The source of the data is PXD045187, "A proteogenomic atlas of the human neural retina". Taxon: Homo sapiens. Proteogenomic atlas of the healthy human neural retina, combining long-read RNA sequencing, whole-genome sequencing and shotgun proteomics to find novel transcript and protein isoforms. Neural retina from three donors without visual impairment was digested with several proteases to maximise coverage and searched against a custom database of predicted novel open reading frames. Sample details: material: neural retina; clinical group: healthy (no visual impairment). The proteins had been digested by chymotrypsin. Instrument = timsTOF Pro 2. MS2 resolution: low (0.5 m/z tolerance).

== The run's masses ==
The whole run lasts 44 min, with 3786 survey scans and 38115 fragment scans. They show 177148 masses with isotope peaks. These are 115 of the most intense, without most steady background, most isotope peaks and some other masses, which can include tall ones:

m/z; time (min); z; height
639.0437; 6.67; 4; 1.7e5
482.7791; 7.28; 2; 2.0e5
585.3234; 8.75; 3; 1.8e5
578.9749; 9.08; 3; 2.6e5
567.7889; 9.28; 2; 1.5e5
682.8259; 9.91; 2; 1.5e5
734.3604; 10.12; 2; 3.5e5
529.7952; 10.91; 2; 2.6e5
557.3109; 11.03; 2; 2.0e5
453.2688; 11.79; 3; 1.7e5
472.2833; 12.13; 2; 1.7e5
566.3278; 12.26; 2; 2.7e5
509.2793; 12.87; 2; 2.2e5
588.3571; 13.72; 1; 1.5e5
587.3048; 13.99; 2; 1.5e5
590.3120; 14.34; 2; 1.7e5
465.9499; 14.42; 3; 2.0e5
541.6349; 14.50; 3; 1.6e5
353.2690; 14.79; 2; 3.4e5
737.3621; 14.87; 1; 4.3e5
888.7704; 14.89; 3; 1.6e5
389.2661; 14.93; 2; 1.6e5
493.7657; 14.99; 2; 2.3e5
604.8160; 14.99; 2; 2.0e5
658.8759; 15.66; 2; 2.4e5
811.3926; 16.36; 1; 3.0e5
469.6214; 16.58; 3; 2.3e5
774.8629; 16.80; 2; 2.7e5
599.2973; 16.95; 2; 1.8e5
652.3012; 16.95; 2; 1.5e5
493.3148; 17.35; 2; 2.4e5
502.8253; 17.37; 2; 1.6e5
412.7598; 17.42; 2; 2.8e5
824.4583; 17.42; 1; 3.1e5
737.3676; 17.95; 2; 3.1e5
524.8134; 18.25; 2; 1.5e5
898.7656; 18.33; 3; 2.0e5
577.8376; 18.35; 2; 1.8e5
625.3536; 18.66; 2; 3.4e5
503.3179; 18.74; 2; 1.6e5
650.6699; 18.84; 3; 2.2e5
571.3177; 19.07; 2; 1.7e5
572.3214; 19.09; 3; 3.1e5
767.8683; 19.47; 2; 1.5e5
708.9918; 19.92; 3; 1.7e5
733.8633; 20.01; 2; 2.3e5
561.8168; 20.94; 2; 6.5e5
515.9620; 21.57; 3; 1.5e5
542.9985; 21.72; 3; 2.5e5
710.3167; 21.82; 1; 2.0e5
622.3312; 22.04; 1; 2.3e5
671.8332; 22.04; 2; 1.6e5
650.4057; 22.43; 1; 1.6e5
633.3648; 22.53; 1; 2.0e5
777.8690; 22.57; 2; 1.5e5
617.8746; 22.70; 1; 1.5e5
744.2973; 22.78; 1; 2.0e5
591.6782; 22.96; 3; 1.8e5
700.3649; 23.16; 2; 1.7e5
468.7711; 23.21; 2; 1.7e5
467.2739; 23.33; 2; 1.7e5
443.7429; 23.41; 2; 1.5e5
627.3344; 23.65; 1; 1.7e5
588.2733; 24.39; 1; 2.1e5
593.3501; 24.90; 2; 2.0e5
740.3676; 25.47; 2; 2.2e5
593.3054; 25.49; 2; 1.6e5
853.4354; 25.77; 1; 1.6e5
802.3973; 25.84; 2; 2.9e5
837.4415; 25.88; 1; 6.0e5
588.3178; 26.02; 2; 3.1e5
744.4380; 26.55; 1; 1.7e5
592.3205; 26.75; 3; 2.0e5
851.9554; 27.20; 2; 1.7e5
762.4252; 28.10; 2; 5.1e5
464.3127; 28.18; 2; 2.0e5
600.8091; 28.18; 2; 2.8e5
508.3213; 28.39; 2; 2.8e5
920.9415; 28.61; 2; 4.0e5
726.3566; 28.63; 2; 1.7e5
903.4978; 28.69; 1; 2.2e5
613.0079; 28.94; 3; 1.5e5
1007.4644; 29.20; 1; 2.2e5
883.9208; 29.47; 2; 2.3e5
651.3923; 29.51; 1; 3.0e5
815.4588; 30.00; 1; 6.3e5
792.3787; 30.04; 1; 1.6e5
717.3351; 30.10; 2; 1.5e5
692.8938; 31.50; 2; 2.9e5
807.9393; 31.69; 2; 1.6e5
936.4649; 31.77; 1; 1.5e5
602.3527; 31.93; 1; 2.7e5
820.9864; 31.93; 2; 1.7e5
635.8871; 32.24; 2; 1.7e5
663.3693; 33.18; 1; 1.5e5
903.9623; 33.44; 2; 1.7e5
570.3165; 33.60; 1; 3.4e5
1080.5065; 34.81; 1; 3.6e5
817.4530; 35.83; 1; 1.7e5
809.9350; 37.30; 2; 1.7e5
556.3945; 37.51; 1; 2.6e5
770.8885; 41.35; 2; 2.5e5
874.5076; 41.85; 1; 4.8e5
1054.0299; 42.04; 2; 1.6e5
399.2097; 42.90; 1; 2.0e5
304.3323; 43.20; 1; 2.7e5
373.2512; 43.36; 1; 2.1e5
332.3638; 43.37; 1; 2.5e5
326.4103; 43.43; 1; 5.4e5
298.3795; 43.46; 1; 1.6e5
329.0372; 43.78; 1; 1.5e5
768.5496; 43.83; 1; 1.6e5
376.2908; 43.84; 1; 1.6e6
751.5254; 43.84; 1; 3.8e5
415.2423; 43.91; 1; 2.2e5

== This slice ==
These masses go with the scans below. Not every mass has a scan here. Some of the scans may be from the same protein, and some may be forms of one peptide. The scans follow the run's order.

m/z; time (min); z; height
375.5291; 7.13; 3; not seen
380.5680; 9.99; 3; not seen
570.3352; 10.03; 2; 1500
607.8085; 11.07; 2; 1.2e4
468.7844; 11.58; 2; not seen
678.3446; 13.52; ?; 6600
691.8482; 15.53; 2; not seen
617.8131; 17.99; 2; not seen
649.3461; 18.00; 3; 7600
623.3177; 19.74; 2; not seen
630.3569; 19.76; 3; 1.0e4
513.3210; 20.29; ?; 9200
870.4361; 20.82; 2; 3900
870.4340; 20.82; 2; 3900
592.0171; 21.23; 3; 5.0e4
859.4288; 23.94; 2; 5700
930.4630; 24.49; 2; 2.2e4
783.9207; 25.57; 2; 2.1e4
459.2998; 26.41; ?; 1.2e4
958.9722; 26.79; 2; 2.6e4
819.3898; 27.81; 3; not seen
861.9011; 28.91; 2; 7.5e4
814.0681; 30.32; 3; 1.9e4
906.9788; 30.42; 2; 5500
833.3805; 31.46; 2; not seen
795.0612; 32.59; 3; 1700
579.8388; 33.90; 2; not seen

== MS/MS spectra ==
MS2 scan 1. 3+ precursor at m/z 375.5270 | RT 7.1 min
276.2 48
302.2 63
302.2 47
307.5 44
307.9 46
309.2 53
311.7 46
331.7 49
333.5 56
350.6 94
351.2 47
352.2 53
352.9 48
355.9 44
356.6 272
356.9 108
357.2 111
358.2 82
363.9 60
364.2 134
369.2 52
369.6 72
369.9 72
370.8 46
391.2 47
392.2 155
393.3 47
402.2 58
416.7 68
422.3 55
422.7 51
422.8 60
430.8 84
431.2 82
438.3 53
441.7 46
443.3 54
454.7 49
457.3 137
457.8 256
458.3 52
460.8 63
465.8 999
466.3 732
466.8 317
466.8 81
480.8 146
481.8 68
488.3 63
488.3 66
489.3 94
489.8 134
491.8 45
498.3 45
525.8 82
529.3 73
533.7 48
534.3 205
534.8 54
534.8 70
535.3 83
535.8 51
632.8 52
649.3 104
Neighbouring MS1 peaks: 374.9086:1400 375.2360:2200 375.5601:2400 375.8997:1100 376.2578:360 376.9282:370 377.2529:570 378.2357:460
Match: GHSERRHVF, probability 95%
Protein: Triosephosphate isomerase (TPI1, P60174)
Matched peaks:
y(7)²⁺ 465.8
y(8)²⁺ 534.3
b(7)²⁺ 430.8
y(3) 402.2

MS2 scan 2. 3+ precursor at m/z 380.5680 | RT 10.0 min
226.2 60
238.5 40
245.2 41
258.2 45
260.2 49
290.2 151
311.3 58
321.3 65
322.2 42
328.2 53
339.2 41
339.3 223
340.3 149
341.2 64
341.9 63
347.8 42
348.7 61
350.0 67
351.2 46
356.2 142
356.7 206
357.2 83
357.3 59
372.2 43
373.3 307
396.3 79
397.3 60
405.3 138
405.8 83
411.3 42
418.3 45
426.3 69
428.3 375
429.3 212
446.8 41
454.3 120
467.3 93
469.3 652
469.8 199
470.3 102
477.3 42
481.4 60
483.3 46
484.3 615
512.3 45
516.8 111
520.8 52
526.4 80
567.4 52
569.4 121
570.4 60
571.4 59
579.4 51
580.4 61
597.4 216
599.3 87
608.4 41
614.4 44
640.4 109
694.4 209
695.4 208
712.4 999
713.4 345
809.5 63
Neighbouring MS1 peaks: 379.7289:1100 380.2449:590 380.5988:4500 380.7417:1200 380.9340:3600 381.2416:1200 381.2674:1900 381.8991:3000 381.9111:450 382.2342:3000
Match: ARQKLDPKIA, probability 99%
Protein: Triosephosphate isomerase (TPI1, P60174)
Matched peaks:
b(6) 712.4
b(8)²⁺ 469.3
b(4) 484.3
y(4) 428.3
b(6)+i 713.4
b(3)-NH3 339.3
b(5) 597.4
b(6)-H2O 694.4
b(6)²⁺ 356.7
b(5)-H2O²⁺ 290.2
b(3) 356.2
b(7)²⁺ 405.3
b(9)-H2O²⁺ 516.8
b(4)-NH3 467.3
b(7) 809.5
a(3) 328.2
b(5)-H2O 579.4
y(4)-NH3 411.3

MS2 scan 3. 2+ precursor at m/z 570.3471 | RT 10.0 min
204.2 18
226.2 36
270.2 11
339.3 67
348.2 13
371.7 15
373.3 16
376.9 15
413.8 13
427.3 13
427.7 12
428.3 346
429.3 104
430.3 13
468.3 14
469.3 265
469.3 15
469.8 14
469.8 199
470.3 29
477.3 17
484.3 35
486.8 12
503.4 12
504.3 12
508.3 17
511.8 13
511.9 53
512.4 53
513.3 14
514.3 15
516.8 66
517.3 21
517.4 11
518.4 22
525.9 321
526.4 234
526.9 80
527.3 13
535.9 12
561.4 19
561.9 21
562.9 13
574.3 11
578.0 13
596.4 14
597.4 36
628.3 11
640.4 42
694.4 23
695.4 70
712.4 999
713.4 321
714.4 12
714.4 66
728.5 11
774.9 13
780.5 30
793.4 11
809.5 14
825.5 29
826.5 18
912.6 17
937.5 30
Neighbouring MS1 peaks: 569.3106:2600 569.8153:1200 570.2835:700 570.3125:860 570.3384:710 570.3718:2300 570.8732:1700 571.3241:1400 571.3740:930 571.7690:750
The same neutral mass as scan 2, at another charge and at about the same time. Shared peaks include that scan's b(4), b(5), b(6), b(8)²⁺ and y(4).
Match: ARQKLDPKIA, probability 99%
Protein: Triosephosphate isomerase (TPI1, P60174)
Matched peaks:
b(6) 712.4
y(4) 428.3
b(9)²⁺ or y(9)-H2O²⁺ 525.9
b(6)+i 713.4
b(8)²⁺ 469.3
y(4)+i 429.3
b(6)-NH3 695.4
b(3)-NH3 339.3
b(5) 597.4
b(4) 484.3
b(8) 937.5
b(6)-H2O 694.4

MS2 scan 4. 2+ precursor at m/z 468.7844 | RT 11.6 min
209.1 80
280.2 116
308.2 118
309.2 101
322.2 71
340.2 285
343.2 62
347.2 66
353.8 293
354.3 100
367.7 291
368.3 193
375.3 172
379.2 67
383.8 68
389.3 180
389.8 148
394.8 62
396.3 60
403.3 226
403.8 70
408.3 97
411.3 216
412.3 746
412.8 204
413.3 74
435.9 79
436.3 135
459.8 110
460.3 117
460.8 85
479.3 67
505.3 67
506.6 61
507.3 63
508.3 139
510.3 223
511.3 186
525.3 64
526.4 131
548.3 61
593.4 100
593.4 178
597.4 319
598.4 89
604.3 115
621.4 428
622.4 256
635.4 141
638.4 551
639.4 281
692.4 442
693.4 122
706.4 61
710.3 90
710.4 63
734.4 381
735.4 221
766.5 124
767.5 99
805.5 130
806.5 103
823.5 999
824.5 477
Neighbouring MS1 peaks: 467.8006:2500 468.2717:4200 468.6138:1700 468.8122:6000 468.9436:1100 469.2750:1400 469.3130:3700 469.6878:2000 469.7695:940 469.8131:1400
Match: IGQKVAHAL, probability 99%
Protein: Triosephosphate isomerase (TPI1, P60174)
Matched peaks:
y(8) 823.5
y(8)²⁺ 412.3
y(6) 638.4
y(8)+i 824.5
y(6)-NH3 621.4
b(7) 734.4
b(6) 597.4
y(3) 340.2
y(6)+i 639.4
y(5) 510.3
b(7)+i 735.4
y(4) 411.3
b(5)-H2O 508.3
b(5) 526.4
b(8) 805.5
y(7) 766.5
precursor-H2O²⁺ 459.8
b(6)+i 598.4
y(3)-H2O 322.2
y(7)²⁺ 383.8
a(7) 706.4

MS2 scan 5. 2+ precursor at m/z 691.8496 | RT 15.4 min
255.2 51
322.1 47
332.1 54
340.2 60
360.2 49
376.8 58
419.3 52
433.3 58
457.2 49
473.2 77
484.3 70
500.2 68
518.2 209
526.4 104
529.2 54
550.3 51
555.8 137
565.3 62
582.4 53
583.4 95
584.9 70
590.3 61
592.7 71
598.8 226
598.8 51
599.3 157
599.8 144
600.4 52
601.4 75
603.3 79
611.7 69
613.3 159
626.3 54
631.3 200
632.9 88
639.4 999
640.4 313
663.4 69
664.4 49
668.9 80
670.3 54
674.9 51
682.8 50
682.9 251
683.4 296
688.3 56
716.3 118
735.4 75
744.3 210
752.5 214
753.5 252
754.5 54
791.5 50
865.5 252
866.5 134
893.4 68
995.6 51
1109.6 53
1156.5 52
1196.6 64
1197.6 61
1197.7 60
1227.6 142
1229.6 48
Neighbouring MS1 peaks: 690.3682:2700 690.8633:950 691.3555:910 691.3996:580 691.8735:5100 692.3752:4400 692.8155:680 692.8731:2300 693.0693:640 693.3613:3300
Match: GESDELIGQKVAH, probability 99%
Protein: Triosephosphate isomerase (TPI1, P60174)
Matched peaks:
y(6) 639.4
y(6)+i 640.4
y(8) 865.5
precursor-H2O²⁺ 682.9
y(11)²⁺ 598.8
y(7) 752.5
b(7) 744.3
b(5) 518.2
b(6) 631.3
b(6)-H2O 613.3
b(12) 1227.6
y(8)+i 866.5
a(7) 716.3
a(6) 603.3
y(7)-NH3 735.4
y(12)²⁺ 663.4
b(5)-H2O 500.2
y(11) 1196.6
y(5)-NH3 565.3
y(11)+i 1197.6
y(7)²⁺ 376.8
y(8)²⁺ 433.3
y(5) 582.4
y(10) 1109.6
b(11) 1156.5

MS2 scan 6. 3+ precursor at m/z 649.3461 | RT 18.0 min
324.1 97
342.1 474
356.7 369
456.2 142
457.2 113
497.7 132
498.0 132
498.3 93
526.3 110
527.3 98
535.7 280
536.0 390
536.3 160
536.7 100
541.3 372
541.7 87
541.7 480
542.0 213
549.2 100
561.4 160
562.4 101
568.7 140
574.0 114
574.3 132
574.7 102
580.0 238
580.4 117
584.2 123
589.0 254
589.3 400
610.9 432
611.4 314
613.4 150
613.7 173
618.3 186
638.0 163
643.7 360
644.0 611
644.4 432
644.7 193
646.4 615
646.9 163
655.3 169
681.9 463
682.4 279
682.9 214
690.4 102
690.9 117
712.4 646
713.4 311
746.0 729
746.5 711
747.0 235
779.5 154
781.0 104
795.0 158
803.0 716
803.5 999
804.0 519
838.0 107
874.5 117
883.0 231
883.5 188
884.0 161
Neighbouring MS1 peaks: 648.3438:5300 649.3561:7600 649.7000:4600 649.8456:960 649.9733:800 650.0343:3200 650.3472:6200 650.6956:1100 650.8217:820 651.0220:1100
Match: ARQKLDPKIAVAAQNC[Carbamidomethyl]Y, probability 99%
Protein: Triosephosphate isomerase (TPI1, P60174)
Matched peaks:
b(14)²⁺ 746.0
b(15)²⁺ 803.0
b(6) 712.4
b(12)²⁺ 646.4
y(2) 342.1
b(13)²⁺ 681.9
b(11)²⁺ 610.9
b(6)²⁺ 356.7
precursor-H2O³⁺ 643.7
b(6)+i 713.4
b(16)²⁺ 883.0
y(5) 655.3
b(10)²⁺ 561.4
y(3) 456.2
y(4) 584.2
b(5)-NH3 580.4
y(2)-H2O 324.1

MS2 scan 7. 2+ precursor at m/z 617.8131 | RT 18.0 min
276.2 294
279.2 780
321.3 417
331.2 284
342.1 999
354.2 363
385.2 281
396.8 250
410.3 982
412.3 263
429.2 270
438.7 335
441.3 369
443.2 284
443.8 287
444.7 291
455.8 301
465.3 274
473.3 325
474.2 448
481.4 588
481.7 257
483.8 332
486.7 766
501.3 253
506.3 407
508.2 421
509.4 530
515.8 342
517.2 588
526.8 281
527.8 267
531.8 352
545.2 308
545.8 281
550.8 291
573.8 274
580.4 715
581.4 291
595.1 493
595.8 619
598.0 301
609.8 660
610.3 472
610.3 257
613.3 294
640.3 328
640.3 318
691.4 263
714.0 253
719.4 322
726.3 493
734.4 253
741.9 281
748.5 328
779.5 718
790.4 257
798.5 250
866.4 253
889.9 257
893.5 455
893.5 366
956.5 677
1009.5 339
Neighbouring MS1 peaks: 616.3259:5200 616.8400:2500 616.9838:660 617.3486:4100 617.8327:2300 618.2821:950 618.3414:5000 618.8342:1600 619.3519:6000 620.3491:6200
Match: PKIAVAAQNC[Carbamidomethyl]Y, probability 99%
Protein: Triosephosphate isomerase (TPI1, P60174)
Matched peaks:
y(2) 342.1
b(4) 410.3
b(8) 779.5
b(6) 580.4
b(5) 509.4
y(6) 726.3
b(9) 893.5
b(3)-H2O 321.3
y(9) 1009.5
b(6)+i 581.4

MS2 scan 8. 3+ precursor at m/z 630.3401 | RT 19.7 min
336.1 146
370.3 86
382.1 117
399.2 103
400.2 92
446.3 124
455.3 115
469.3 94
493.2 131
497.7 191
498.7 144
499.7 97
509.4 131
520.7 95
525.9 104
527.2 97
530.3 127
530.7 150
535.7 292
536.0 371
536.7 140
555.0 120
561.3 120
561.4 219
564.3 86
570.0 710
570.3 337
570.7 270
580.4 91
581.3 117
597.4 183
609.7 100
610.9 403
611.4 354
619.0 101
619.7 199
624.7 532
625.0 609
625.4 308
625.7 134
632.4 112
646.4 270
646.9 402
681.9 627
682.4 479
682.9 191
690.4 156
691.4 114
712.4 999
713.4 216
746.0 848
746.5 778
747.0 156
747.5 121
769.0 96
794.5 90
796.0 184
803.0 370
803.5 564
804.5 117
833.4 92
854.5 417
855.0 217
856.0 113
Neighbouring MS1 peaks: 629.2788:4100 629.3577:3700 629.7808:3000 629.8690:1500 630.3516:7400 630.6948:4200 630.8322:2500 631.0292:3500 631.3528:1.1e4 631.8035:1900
Compared with scan 6, this peptide measures about 57.02 Da lighter. Recurring here: that scan's b(6), b(10)²⁺, b(11)²⁺, b(12)²⁺, b(13)²⁺, b(14)²⁺ and b(15)²⁺. Shifted by that mass, divided by the ion's charge: that scan's b(16)²⁺ to 854.5, y(3) to 399.2, y(4) to 527.2.
Match: ARQKLDPKIAVAAQNCY, probability 99%
Protein: Triosephosphate isomerase (TPI1, P60174)
Matched peaks:
b(6) 712.4
b(14)²⁺ 746.0
b(13)²⁺ 681.9
precursor-H2O³⁺ 624.7
b(16)²⁺ 854.5
b(11)²⁺ 610.9
b(15)³⁺ 536.0
b(15)²⁺ 803.0
b(16)³⁺ 570.3
b(12)²⁺ 646.4
b(10)²⁺ 561.4
b(6)+i 713.4
b(5) 597.4
b(9)²⁺ 525.9
y(3) 399.2
y(4) 527.2
b(8)²⁺ 469.3

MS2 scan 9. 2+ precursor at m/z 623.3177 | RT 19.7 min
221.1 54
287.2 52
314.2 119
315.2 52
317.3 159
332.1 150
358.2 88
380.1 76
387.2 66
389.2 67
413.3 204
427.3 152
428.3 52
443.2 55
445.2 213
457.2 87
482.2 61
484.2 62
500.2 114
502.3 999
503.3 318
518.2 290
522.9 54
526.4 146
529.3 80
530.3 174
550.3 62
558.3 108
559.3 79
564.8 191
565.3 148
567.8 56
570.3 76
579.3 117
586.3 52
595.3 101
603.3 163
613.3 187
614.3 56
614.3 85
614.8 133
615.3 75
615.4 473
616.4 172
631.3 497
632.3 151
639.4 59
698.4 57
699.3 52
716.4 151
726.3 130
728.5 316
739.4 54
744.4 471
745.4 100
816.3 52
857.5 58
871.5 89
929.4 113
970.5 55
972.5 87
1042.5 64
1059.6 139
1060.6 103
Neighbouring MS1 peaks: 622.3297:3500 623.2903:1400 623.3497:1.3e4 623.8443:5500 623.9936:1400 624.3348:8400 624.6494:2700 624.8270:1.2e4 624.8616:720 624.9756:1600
Against scan 5, the neutral mass is about 137.06 Da lighter. Recurring here: scan 5's b(5), b(6) and b(7). Shifted by that mass: that scan's y(5) to 445.2 (y(4) here), y(6) to 502.3 (y(5) here), y(7) to 615.4 (y(6) here), y(8) to 728.5 (y(7) here), y(10) to 972.5 (y(9) here).
Match: GESDELIGQKVA, probability 99%
Protein: Triosephosphate isomerase (TPI1, P60174)
Matched peaks:
y(5) 502.3
b(6) 631.3
y(6) 615.4
b(7) 744.4
y(5)+i 503.3
y(7) 728.5
b(5) 518.2
y(4) 445.2
b(6)-H2O 613.3
y(10)²⁺ 530.3
y(6)+i 616.4
a(6) 603.3
y(3) 317.3
y(4)-H2O 427.3
a(7) 716.4
b(6)+i 632.3
y(10) 1059.6
b(7)-H2O 726.3
b(5)-H2O 500.2
b(9) 929.4
y(10)+i 1060.6
b(7)+i 745.4
y(9) 972.5
b(10)²⁺ 529.3
b(4) 389.2
y(10)-NH3 1042.5
y(5)-H2O 484.2
y(8) 857.5
b(6)-H2O+i 614.3

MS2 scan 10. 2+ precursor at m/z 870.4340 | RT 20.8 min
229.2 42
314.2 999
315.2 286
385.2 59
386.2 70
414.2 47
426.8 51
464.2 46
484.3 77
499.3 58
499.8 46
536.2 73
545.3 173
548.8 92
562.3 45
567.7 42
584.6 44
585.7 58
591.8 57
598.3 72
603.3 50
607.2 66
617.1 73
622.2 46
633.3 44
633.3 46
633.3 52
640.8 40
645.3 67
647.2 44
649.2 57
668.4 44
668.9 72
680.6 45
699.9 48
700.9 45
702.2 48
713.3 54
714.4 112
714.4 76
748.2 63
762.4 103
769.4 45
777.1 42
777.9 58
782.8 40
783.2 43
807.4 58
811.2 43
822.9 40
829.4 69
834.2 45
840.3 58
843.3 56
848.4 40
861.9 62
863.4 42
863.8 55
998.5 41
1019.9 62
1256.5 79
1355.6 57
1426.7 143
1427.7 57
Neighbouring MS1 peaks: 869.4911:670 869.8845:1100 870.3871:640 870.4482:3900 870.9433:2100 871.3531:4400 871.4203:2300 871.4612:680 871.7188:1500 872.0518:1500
Match: NAAKVPADTEVVC[Carbamidomethyl]APPT, probability 99%
Protein: Triosephosphate isomerase (TPI1, P60174)
Matched peaks:
y(3) 314.2
y(5) 545.3
b(14) 1426.7
b(15)²⁺ 762.4
b(11)²⁺ 548.8
y(12) 1256.5
b(5) 484.3
y(15)²⁺ 777.9
b(14)+i 1427.7
a(3) 229.2

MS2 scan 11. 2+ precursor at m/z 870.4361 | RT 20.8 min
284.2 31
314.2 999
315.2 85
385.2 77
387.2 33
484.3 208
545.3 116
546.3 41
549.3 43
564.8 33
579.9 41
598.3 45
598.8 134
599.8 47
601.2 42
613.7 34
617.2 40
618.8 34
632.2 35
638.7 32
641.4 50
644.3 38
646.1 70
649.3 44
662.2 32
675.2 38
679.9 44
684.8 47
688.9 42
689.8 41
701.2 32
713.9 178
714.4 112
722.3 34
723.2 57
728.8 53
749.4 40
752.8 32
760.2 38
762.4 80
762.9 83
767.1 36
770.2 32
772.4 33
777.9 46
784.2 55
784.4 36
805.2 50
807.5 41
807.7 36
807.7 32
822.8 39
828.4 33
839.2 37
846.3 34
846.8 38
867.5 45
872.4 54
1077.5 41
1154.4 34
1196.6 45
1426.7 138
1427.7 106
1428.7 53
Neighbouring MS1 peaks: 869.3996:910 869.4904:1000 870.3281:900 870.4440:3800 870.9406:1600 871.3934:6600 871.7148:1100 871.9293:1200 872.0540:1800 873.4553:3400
Same precursor as scan 10 and at about the same time. The peaks in common include that scan's b(5), b(14), y(3), y(5) and y(15)²⁺.
Match: NAAKVPADTEVVC[Carbamidomethyl]APPT, probability 99%
Protein: Triosephosphate isomerase (TPI1, P60174)
Matched peaks:
y(3) 314.2
b(5) 484.3
b(14)²⁺ 713.9
b(14) 1426.7
y(5) 545.3
b(14)+i 1427.7
y(8) 872.4
y(15)²⁺ 777.9
y(5)+i 546.3
b(8)-H2O 749.4
y(6) 644.3

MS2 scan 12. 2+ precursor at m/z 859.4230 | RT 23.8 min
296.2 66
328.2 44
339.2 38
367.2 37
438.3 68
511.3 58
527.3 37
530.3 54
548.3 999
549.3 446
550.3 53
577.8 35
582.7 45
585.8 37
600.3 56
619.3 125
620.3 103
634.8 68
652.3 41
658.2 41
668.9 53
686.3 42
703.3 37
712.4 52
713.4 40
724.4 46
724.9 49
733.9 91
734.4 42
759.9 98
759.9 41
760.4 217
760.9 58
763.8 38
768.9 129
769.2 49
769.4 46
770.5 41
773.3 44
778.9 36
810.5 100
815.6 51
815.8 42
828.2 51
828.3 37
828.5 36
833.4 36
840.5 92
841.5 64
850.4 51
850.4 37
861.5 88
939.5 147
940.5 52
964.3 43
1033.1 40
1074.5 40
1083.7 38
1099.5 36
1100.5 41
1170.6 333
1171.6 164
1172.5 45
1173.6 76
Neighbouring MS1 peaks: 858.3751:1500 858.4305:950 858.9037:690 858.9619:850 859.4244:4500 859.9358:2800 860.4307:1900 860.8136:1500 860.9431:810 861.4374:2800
Match: KVPADTEVVC[Carbamidomethyl]APPTAY, probability 90%
Protein: Triosephosphate isomerase (TPI1, P60174)
Matched peaks:
y(5) 548.3
y(5)+i 549.3
b(11) 1170.6
b(11)+i 1171.6
b(9) 939.5
b(15)²⁺ 768.9
y(6) 619.3
b(15)-H2O²⁺ 759.9
b(8) 840.5
b(8)+i 841.5
b(5) 511.3
y(5)-H2O 530.3
b(9)+i 940.5
b(7)-NH3 724.4
b(10) 1099.5

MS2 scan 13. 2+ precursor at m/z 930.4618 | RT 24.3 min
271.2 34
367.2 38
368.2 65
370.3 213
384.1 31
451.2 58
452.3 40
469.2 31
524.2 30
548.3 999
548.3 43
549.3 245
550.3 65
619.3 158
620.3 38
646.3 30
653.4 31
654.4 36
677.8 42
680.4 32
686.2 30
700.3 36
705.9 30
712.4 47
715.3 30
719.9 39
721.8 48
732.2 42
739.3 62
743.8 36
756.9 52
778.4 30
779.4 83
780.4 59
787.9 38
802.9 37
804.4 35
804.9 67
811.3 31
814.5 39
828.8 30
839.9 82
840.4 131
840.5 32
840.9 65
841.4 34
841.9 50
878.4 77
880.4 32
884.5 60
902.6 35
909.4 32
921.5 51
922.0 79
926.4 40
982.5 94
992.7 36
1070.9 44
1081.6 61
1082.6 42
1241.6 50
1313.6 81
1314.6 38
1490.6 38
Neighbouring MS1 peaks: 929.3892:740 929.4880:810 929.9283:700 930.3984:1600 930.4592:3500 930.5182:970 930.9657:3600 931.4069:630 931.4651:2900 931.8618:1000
Compared with scan 12, the neutral mass is about 142.08 Da heavier. Recurring here: that scan's y(5) and y(6). Moved by the same mass, divided by the ion's charge: scan 12's b(5) to 653.4 (b(7) here), b(8) to 982.5 (b(10) here), b(9) to 1081.6 (b(11) here), b(10) to 1241.6 (b(12) here), b(15)²⁺ to 839.9 (b(17)²⁺ here).
Match: AAKVPADTEVVC[Carbamidomethyl]APPTAY, probability 99%
Protein: Triosephosphate isomerase (TPI1, P60174)
Matched peaks:
y(5) 548.3
b(4) 370.3
y(6) 619.3
b(10) 982.5
y(7) 779.4
b(17)²⁺ 839.9
y(8) 878.4
b(11) 1081.6
y(4) 451.2
precursor-H2O²⁺ 921.5
b(12) 1241.6
b(11)+i 1082.6
y(6)+i 620.3
y(14) 1490.6
b(3) 271.2
b(7) 653.4

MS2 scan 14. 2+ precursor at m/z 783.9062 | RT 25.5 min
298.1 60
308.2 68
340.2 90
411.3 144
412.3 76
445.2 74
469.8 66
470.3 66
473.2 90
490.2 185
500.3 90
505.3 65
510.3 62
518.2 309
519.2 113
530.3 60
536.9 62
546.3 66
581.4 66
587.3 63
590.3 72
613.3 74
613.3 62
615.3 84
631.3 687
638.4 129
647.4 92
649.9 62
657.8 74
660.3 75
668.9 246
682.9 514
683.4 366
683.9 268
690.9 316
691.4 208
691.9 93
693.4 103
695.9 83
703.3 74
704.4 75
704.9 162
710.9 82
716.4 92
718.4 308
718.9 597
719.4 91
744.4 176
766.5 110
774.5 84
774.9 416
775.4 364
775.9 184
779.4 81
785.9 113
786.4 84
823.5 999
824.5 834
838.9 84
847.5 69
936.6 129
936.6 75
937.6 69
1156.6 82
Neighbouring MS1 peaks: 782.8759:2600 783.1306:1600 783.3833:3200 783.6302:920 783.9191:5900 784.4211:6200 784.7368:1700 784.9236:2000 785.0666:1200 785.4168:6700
Relative to scan 5, the neutral mass is about 184.11 Da heavier. Shared peaks include that scan's b(5), b(6), b(7) and b(11). Shifted by that mass, divided by the ion's charge: scan 5's y(5) to 766.5 (y(7) here), y(6) to 823.5 (y(8) here), y(7) to 936.6 (y(9) here), y(11)²⁺ to 690.9 (y(13)²⁺ here).
Match: GESDELIGQKVAHAL, probability 99%
Protein: Triosephosphate isomerase (TPI1, P60174)
Matched peaks:
y(8) 823.5
b(6) 631.3
b(13)²⁺ 682.9
precursor-H2O²⁺ 774.9
y(13)²⁺ 690.9
b(5) 518.2
b(14)²⁺ 718.4
a(5) 490.2
b(7) 744.4
y(4) 411.3
y(6) 638.4
y(9) 936.6
b(5)+i 519.2
y(7) 766.5
a(7) 716.4
y(12)²⁺ 647.4
y(3) 340.2
b(5)-H2O 500.3
b(11) 1156.6
b(6)-H2O 613.3
y(5) 510.3

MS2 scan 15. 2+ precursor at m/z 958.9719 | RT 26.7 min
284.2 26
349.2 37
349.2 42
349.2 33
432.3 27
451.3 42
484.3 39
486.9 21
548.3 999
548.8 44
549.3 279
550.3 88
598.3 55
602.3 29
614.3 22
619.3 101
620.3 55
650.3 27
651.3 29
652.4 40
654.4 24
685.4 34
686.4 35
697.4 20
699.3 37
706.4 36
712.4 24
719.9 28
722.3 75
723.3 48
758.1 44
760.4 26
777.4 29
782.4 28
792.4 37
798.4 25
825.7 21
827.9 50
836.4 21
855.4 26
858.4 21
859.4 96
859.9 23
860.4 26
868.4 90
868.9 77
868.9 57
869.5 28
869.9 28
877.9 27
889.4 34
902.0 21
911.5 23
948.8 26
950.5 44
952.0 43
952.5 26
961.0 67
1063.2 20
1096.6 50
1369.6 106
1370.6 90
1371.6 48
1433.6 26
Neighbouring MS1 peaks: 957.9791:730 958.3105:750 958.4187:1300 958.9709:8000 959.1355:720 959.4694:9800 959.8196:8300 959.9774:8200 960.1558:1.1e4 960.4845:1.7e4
Compared with scan 13, this peptide measures about 57.02 Da heavier. Recurring here: that scan's y(4), y(5) and y(6).
Match: NAAKVPADTEVVCAPPTAY, probability 99%
Protein: Triosephosphate isomerase (TPI1, P60174)
Matched peaks:
y(5) 548.3
b(14) 1369.6
y(6) 619.3
b(18)-H2O²⁺ 859.4
b(9) 868.4
b(14)+i 1370.6
y(7) 722.3
y(6)+i 620.3
b(11) 1096.6
y(4) 451.3
b(7) 652.4
b(5) 484.3
y(14) 1433.6
y(18)²⁺ 902.0

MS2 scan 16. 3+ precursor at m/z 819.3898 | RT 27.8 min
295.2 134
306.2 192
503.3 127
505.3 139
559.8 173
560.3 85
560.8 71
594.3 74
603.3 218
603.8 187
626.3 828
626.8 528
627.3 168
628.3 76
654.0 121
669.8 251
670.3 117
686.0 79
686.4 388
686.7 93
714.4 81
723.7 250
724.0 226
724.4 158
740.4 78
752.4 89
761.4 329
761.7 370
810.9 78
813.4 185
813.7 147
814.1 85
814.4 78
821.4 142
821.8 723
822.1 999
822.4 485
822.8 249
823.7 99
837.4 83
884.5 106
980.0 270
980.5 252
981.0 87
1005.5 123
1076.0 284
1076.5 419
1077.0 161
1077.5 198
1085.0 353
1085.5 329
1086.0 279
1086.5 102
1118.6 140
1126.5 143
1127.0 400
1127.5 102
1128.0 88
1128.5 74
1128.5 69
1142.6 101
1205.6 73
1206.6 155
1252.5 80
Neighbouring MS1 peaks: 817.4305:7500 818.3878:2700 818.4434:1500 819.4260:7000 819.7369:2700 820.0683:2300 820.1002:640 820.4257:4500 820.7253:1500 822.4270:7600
Match: KVTNGAFTGEISPGM[Oxidation]IKDC[Carbamidomethyl]GATW, probability 90%
Protein: Triosephosphate isomerase (TPI1, P60174)
Matched peaks:
y(11)²⁺ 626.3
b(21)²⁺ 1076.5
b(22)²⁺ 1127.0
y(12)²⁺ 669.8
b(12)²⁺ 603.3
y(2) 306.2
precursor-H2O³⁺ 813.4
b(11)²⁺ 559.8
b(11) 1118.6
b(10)²⁺ 503.3
b(10) 1005.5
y(7) 837.4
y(5) 594.3
b(12) 1205.6

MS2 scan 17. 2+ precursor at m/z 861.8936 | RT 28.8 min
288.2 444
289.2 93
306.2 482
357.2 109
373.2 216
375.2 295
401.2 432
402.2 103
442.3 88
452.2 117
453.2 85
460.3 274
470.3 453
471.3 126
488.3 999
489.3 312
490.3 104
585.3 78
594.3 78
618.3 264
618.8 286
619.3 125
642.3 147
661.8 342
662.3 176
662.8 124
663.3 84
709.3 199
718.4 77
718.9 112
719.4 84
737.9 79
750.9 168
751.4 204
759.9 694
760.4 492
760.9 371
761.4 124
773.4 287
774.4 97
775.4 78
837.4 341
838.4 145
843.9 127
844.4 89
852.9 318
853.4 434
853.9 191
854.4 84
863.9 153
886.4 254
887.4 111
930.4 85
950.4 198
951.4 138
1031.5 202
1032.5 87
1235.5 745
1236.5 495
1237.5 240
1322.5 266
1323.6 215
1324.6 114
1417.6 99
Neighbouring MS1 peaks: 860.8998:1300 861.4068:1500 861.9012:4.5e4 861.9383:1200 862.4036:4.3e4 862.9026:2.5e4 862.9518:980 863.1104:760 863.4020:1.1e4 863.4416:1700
Against scan 16, the neutral mass is about 733.37 Da lighter. The peaks in common include scan 16's y(2), y(5) and y(7). Moved by the same mass, divided by the ion's charge: that scan's b(22)²⁺ to 759.9 (b(15)²⁺ here).
Match: TGEISPGMIKDC[Carbamidomethyl]GATW, probability 99%
Protein: Triosephosphate isomerase (TPI1, P60174)
Matched peaks:
b(5) 488.3
y(11) 1235.5
b(15)²⁺ 759.9
y(11)+i 1236.5
y(2) 306.2
b(5)-H2O 470.3
b(3) 288.2
b(4) 401.2
y(12)²⁺ 661.8
y(7) 837.4
precursor-H2O²⁺ 852.9
b(5)+i 489.3
b(8) 773.4
a(5) 460.3
y(12) 1322.5
y(11)²⁺ 618.3
b(9) 886.4
a(4) 373.2
y(12)+i 1323.6
y(6) 709.3
y(8) 950.4
b(7) 642.3
y(7)+i 838.4
y(8)+i 951.4
b(5)-H2O+i 471.3
b(9)+i 887.4
b(4)+i 402.2
b(14) 1417.6
b(8)+i 774.4
b(6) 585.3
y(5) 594.3
y(13)²⁺ 718.4

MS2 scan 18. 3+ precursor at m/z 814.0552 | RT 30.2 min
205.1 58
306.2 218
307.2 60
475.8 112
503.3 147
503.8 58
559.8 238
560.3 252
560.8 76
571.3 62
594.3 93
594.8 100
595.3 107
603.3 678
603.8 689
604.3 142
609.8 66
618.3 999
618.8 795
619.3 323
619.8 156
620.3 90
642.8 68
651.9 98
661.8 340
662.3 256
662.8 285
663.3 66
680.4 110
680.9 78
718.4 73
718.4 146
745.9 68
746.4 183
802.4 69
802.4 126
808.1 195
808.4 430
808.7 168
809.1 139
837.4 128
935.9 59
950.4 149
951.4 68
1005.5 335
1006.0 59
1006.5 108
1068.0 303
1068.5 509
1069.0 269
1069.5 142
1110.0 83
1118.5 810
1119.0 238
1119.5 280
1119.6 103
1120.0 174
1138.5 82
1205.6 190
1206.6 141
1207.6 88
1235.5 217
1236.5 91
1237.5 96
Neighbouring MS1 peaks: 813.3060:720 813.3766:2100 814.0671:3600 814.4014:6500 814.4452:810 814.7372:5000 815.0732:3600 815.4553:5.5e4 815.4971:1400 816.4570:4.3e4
Against scan 16, this peptide measures about 16.00 Da lighter. The peaks in common include that scan's b(10), b(10)²⁺, b(11)²⁺, b(12), b(12)²⁺, y(2) and y(7). Moved by the same mass, divided by the ion's charge: that scan's b(21)²⁺ to 1068.5, b(22)²⁺ to 1119.0, y(11)²⁺ to 618.3, y(12)²⁺ to 661.8.
Match: KVTNGAFTGEISPGMIKDC[Carbamidomethyl]GATW, probability 99%
Protein: Triosephosphate isomerase (TPI1, P60174)
Matched peaks:
y(11)²⁺ 618.3
b(12)²⁺ 603.3
b(21)²⁺ 1068.5
precursor-H2O³⁺ 808.4
y(12)²⁺ 661.8
b(10) 1005.5
b(22)²⁺ 1119.0
b(11)²⁺ 559.8
y(2) 306.2
y(11) 1235.5
b(12) 1205.6
y(8) 950.4
b(10)²⁺ 503.3
b(7) 718.4
b(12)+i 1206.6
y(7) 837.4
b(16)²⁺ or b(8)-NH3 802.4
y(8)²⁺ 475.8
b(14)²⁺ 680.4
b(13)²⁺ 651.9
y(5) or b(12)-H2O²⁺ 594.3
y(11)+i 1236.5
b(22)-NH3²⁺ or b(22)-H2O²⁺ 1110.0
y(10) 1138.5
b(13)-H2O²⁺ 642.8
b(15)²⁺ 745.9
y(8)+i 951.4
b(6) 571.3
y(17)²⁺ 935.9
y(1) 205.1

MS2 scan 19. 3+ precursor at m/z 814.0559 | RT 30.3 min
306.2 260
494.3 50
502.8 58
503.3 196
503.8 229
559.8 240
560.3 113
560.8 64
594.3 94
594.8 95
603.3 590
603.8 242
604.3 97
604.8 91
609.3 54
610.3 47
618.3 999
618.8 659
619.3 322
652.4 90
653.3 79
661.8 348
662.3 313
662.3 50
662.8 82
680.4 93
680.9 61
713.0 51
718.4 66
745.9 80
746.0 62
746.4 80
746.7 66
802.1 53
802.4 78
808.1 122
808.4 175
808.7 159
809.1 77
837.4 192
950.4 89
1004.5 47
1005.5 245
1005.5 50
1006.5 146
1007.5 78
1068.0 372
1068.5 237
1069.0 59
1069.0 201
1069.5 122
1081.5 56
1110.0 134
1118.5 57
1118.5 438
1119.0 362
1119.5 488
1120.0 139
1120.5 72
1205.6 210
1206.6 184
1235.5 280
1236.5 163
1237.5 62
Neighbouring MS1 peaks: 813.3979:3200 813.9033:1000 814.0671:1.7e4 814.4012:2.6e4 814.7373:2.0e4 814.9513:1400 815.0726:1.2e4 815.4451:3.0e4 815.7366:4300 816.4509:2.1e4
The same precursor as scan 18 and at about the same time. The peaks in common include that scan's b(21)²⁺, b(22)²⁺, y(2), y(7), y(8), y(11), y(11)²⁺ and y(12)²⁺.
Match: KVTNGAFTGEISPGMIKDC[Carbamidomethyl]GATW, probability 90%
Protein: Triosephosphate isomerase (TPI1, P60174)
Matched peaks:
y(11)²⁺ 618.3
b(12)²⁺ 603.3
b(21)²⁺ 1068.0
b(22)²⁺ 1119.0
y(12)²⁺ 661.8
y(11) 1235.5
y(2) 306.2
b(10) 1005.5
b(11)²⁺ 559.8
b(12) 1205.6
b(10)²⁺ 503.3
y(7) 837.4
b(12)+i 1206.6
precursor-H2O³⁺ 808.4
y(11)+i 1236.5
b(22)-NH3²⁺ or b(22)-H2O²⁺ 1110.0
y(5) or b(12)-H2O²⁺ 594.3
b(14)²⁺ 680.4
y(8) 950.4
b(15)²⁺ 745.9
y(9) 1081.5
y(11)-H2O²⁺ 609.3

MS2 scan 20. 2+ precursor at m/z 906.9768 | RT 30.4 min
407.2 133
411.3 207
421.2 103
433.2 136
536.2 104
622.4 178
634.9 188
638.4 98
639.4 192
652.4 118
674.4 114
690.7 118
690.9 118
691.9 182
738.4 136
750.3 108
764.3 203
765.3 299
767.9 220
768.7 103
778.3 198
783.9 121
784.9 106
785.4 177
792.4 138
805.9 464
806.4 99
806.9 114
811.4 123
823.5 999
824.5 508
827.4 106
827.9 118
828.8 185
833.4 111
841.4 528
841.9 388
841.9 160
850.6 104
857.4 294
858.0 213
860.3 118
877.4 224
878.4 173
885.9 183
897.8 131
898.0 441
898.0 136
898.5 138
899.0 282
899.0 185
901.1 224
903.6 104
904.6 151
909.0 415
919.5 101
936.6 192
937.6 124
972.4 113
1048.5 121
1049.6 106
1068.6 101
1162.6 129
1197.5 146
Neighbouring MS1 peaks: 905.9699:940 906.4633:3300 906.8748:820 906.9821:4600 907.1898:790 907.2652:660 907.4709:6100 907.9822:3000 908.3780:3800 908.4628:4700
Against scan 14, this peptide measures about 246.14 Da heavier. Shared peaks include scan 14's y(4), y(6), y(8), y(9) and y(13)²⁺. Shifted by that mass, divided by the ion's charge: that scan's b(5) to 764.3 (b(7) here), b(6) to 877.4 (b(8) here), b(13)²⁺ to 805.9 (b(15)²⁺ here), b(14)²⁺ to 841.4 (b(16)²⁺ here).
Match: VFGESDELIGQKVAHAL, probability 99%
Protein: Triosephosphate isomerase (TPI1, P60174)
Matched peaks:
y(8) 823.5
b(16)²⁺ 841.4
y(8)+i 824.5
b(15)²⁺ 805.9
precursor-H2O²⁺ 898.0
y(16)²⁺ 857.4
b(8) 877.4
y(4) 411.3
b(7) 764.3
y(9) 936.6
b(4) 433.2
y(9)+i 937.6
y(15)²⁺ 783.9
y(13)²⁺ 690.9
b(9)-H2O 972.4
y(10) 1049.6
y(9)-NH3 919.5
y(6) 638.4

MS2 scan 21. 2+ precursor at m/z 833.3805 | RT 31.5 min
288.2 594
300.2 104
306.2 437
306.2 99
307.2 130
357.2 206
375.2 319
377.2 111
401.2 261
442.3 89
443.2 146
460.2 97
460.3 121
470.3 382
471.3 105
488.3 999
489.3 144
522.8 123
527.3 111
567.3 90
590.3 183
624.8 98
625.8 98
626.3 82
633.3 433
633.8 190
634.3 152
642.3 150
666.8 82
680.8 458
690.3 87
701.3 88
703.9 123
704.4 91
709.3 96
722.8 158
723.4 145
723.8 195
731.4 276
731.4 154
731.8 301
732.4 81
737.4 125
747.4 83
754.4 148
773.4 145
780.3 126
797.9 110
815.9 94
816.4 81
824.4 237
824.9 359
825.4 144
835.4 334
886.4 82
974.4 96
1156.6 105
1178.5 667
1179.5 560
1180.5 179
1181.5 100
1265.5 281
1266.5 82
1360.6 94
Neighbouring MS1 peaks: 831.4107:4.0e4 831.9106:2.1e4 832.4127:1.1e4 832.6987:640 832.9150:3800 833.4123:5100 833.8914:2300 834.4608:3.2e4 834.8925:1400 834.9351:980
Against scan 17, the neutral mass is about 57.03 Da lighter. Shared peaks include scan 17's b(3), b(4), b(5), b(7), b(8), b(9) and y(2). Shifted by that mass, divided by the ion's charge: that scan's b(14) to 1360.6, y(7) to 780.3, y(11) to 1178.5, y(12) to 1265.5, y(12)²⁺ to 633.3.
Match: TGEISPGMIKDCGATW, probability 99%
Protein: Triosephosphate isomerase (TPI1, P60174)
Matched peaks:
b(5) 488.3
y(11) 1178.5
b(3) 288.2
y(11)+i 1179.5
b(14)²⁺ or y(13)-H2O²⁺ 680.8
y(2) 306.2
y(12)²⁺ 633.3
b(5)-H2O 470.3
y(12) 1265.5
b(4) 401.2
precursor-H2O²⁺ 824.4
b(7) 642.3
y(14)²⁺ 754.4
b(8) 773.4
b(5)+i 489.3
y(7) 780.3
a(5) 460.3
y(3) 377.2
b(5)-H2O+i 471.3
b(14) 1360.6
b(6)-H2O 567.3
b(9) 886.4
y(12)+i 1266.5

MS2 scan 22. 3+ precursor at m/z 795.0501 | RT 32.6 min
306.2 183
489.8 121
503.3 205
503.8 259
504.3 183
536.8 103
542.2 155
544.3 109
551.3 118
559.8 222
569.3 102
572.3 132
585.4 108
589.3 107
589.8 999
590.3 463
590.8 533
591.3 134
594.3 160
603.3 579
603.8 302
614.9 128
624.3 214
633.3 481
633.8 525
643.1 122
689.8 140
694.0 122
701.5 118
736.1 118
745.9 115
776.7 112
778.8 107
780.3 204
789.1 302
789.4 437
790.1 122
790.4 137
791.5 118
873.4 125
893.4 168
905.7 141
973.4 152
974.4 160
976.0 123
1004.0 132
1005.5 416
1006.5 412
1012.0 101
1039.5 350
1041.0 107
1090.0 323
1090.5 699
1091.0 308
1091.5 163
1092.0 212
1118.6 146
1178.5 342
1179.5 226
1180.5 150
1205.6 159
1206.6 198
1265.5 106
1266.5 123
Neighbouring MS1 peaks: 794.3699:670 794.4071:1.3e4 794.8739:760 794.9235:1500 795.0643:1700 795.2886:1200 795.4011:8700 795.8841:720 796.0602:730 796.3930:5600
Against scan 18, the neutral mass is about 57.02 Da lighter. The peaks in common include scan 18's b(10), b(10)²⁺, b(11)²⁺, b(12), b(12)²⁺ and y(2). Shifted by that mass, divided by the ion's charge: scan 18's b(21)²⁺ to 1039.5, b(22)²⁺ to 1090.5, y(7) to 780.3, y(8) to 893.4, y(11) to 1178.5.
Match: KVTNGAFTGEISPGMIKDCGATW, probability 90%
Protein: Triosephosphate isomerase (TPI1, P60174)
Matched peaks:
y(11)²⁺ 589.8
b(22)²⁺ 1090.5
b(12)²⁺ 603.3
y(12)²⁺ 633.3
precursor-H2O³⁺ 789.4
b(10) 1005.5
b(21)²⁺ 1039.5
y(11) 1178.5
y(11)+i 1179.5
b(11)²⁺ 559.8
b(10)²⁺ 503.3
y(7) 780.3
y(2) 306.2
y(8) 893.4
b(12)-H2O²⁺ 594.3
b(12) 1205.6
b(11) 1118.6
y(13)²⁺ 689.8
b(20)²⁺ 1004.0
y(12) 1265.5

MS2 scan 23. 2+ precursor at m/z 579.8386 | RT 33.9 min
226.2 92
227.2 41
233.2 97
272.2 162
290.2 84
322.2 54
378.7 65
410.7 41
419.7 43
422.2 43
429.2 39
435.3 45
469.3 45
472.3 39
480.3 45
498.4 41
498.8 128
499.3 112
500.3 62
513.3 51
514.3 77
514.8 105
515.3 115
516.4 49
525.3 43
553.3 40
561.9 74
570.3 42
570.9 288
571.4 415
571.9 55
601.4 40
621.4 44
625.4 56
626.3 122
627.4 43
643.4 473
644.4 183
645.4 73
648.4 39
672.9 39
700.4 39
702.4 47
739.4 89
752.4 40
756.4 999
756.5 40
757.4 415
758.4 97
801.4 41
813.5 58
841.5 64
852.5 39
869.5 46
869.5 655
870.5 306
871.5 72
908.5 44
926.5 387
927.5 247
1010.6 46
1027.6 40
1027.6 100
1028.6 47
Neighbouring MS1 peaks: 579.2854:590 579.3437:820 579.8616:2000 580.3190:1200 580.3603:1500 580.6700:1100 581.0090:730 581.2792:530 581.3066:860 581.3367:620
Match: KQSLGELIGTL, probability 99%
Protein: Triosephosphate isomerase (TPI1, P60174)
Matched peaks:
b(7) 756.4
b(8) 869.5
b(6) 643.4
b(9) 926.5
b(8)+i 870.5
precursor-H2O²⁺ 570.9
b(9)+i 927.5
b(6)+i 644.4
y(3)-H2O 272.2
b(6)-NH3 626.3
b(10) 1027.6
y(2) 233.2
b(7)-NH3 739.4
y(3) 290.2
b(5) 514.3
a(8) 841.5
b(6)-H2O 625.4
b(10)+i 1028.6
y(7) 702.4
b(10)-NH3 1010.6
b(9)-H2O 908.5
y(5)-H2O 498.4
b(8)-NH3 852.5
a(4) 429.2

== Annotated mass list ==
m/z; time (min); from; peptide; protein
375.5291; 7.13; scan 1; GHSERRHVF; TPI1
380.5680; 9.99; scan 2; ARQKLDPKIA; TPI1
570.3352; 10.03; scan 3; ARQKLDPKIA; TPI1
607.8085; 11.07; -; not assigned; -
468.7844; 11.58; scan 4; IGQKVAHAL; TPI1
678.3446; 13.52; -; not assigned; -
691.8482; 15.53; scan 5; GESDELIGQKVAH; TPI1
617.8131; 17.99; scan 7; PKIAVAAQNC[Carbamidomethyl]Y; TPI1
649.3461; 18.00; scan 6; ARQKLDPKIAVAAQNC[Carbamidomethyl]Y; TPI1
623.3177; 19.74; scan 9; GESDELIGQKVA; TPI1
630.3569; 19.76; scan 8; ARQKLDPKIAVAAQNCY; TPI1
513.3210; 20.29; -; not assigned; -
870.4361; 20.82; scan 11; NAAKVPADTEVVC[Carbamidomethyl]APPT; TPI1
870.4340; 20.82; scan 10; NAAKVPADTEVVC[Carbamidomethyl]APPT; TPI1
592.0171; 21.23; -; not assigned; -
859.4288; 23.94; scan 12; KVPADTEVVC[Carbamidomethyl]APPTAY; TPI1
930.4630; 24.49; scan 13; AAKVPADTEVVC[Carbamidomethyl]APPTAY; TPI1
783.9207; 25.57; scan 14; GESDELIGQKVAHAL; TPI1
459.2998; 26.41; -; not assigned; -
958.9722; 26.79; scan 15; NAAKVPADTEVVCAPPTAY; TPI1
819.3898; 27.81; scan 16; KVTNGAFTGEISPGM[Oxidation]IKDC[Carbamidomethyl]GATW; TPI1
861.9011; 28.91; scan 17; TGEISPGMIKDC[Carbamidomethyl]GATW; TPI1
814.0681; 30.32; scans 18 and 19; KVTNGAFTGEISPGMIKDC[Carbamidomethyl]GATW; TPI1
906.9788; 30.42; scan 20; VFGESDELIGQKVAHAL; TPI1
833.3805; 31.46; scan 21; TGEISPGMIKDCGATW; TPI1
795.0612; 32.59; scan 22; KVTNGAFTGEISPGMIKDCGATW; TPI1
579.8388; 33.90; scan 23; KQSLGELIGTL; TPI1

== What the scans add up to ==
- Scans 1, 2, 3, 4, 5, 6, 7, 8, 9, 10, 11, 12, 13, 14, 15, 16, 17, 18, 19, 20, 21, 22 and 23: 16 peptides of Triosephosphate isomerase (TPI1, P60174). These scans cover residues 19-48, 52-91 and 95-118 of its 249 residues.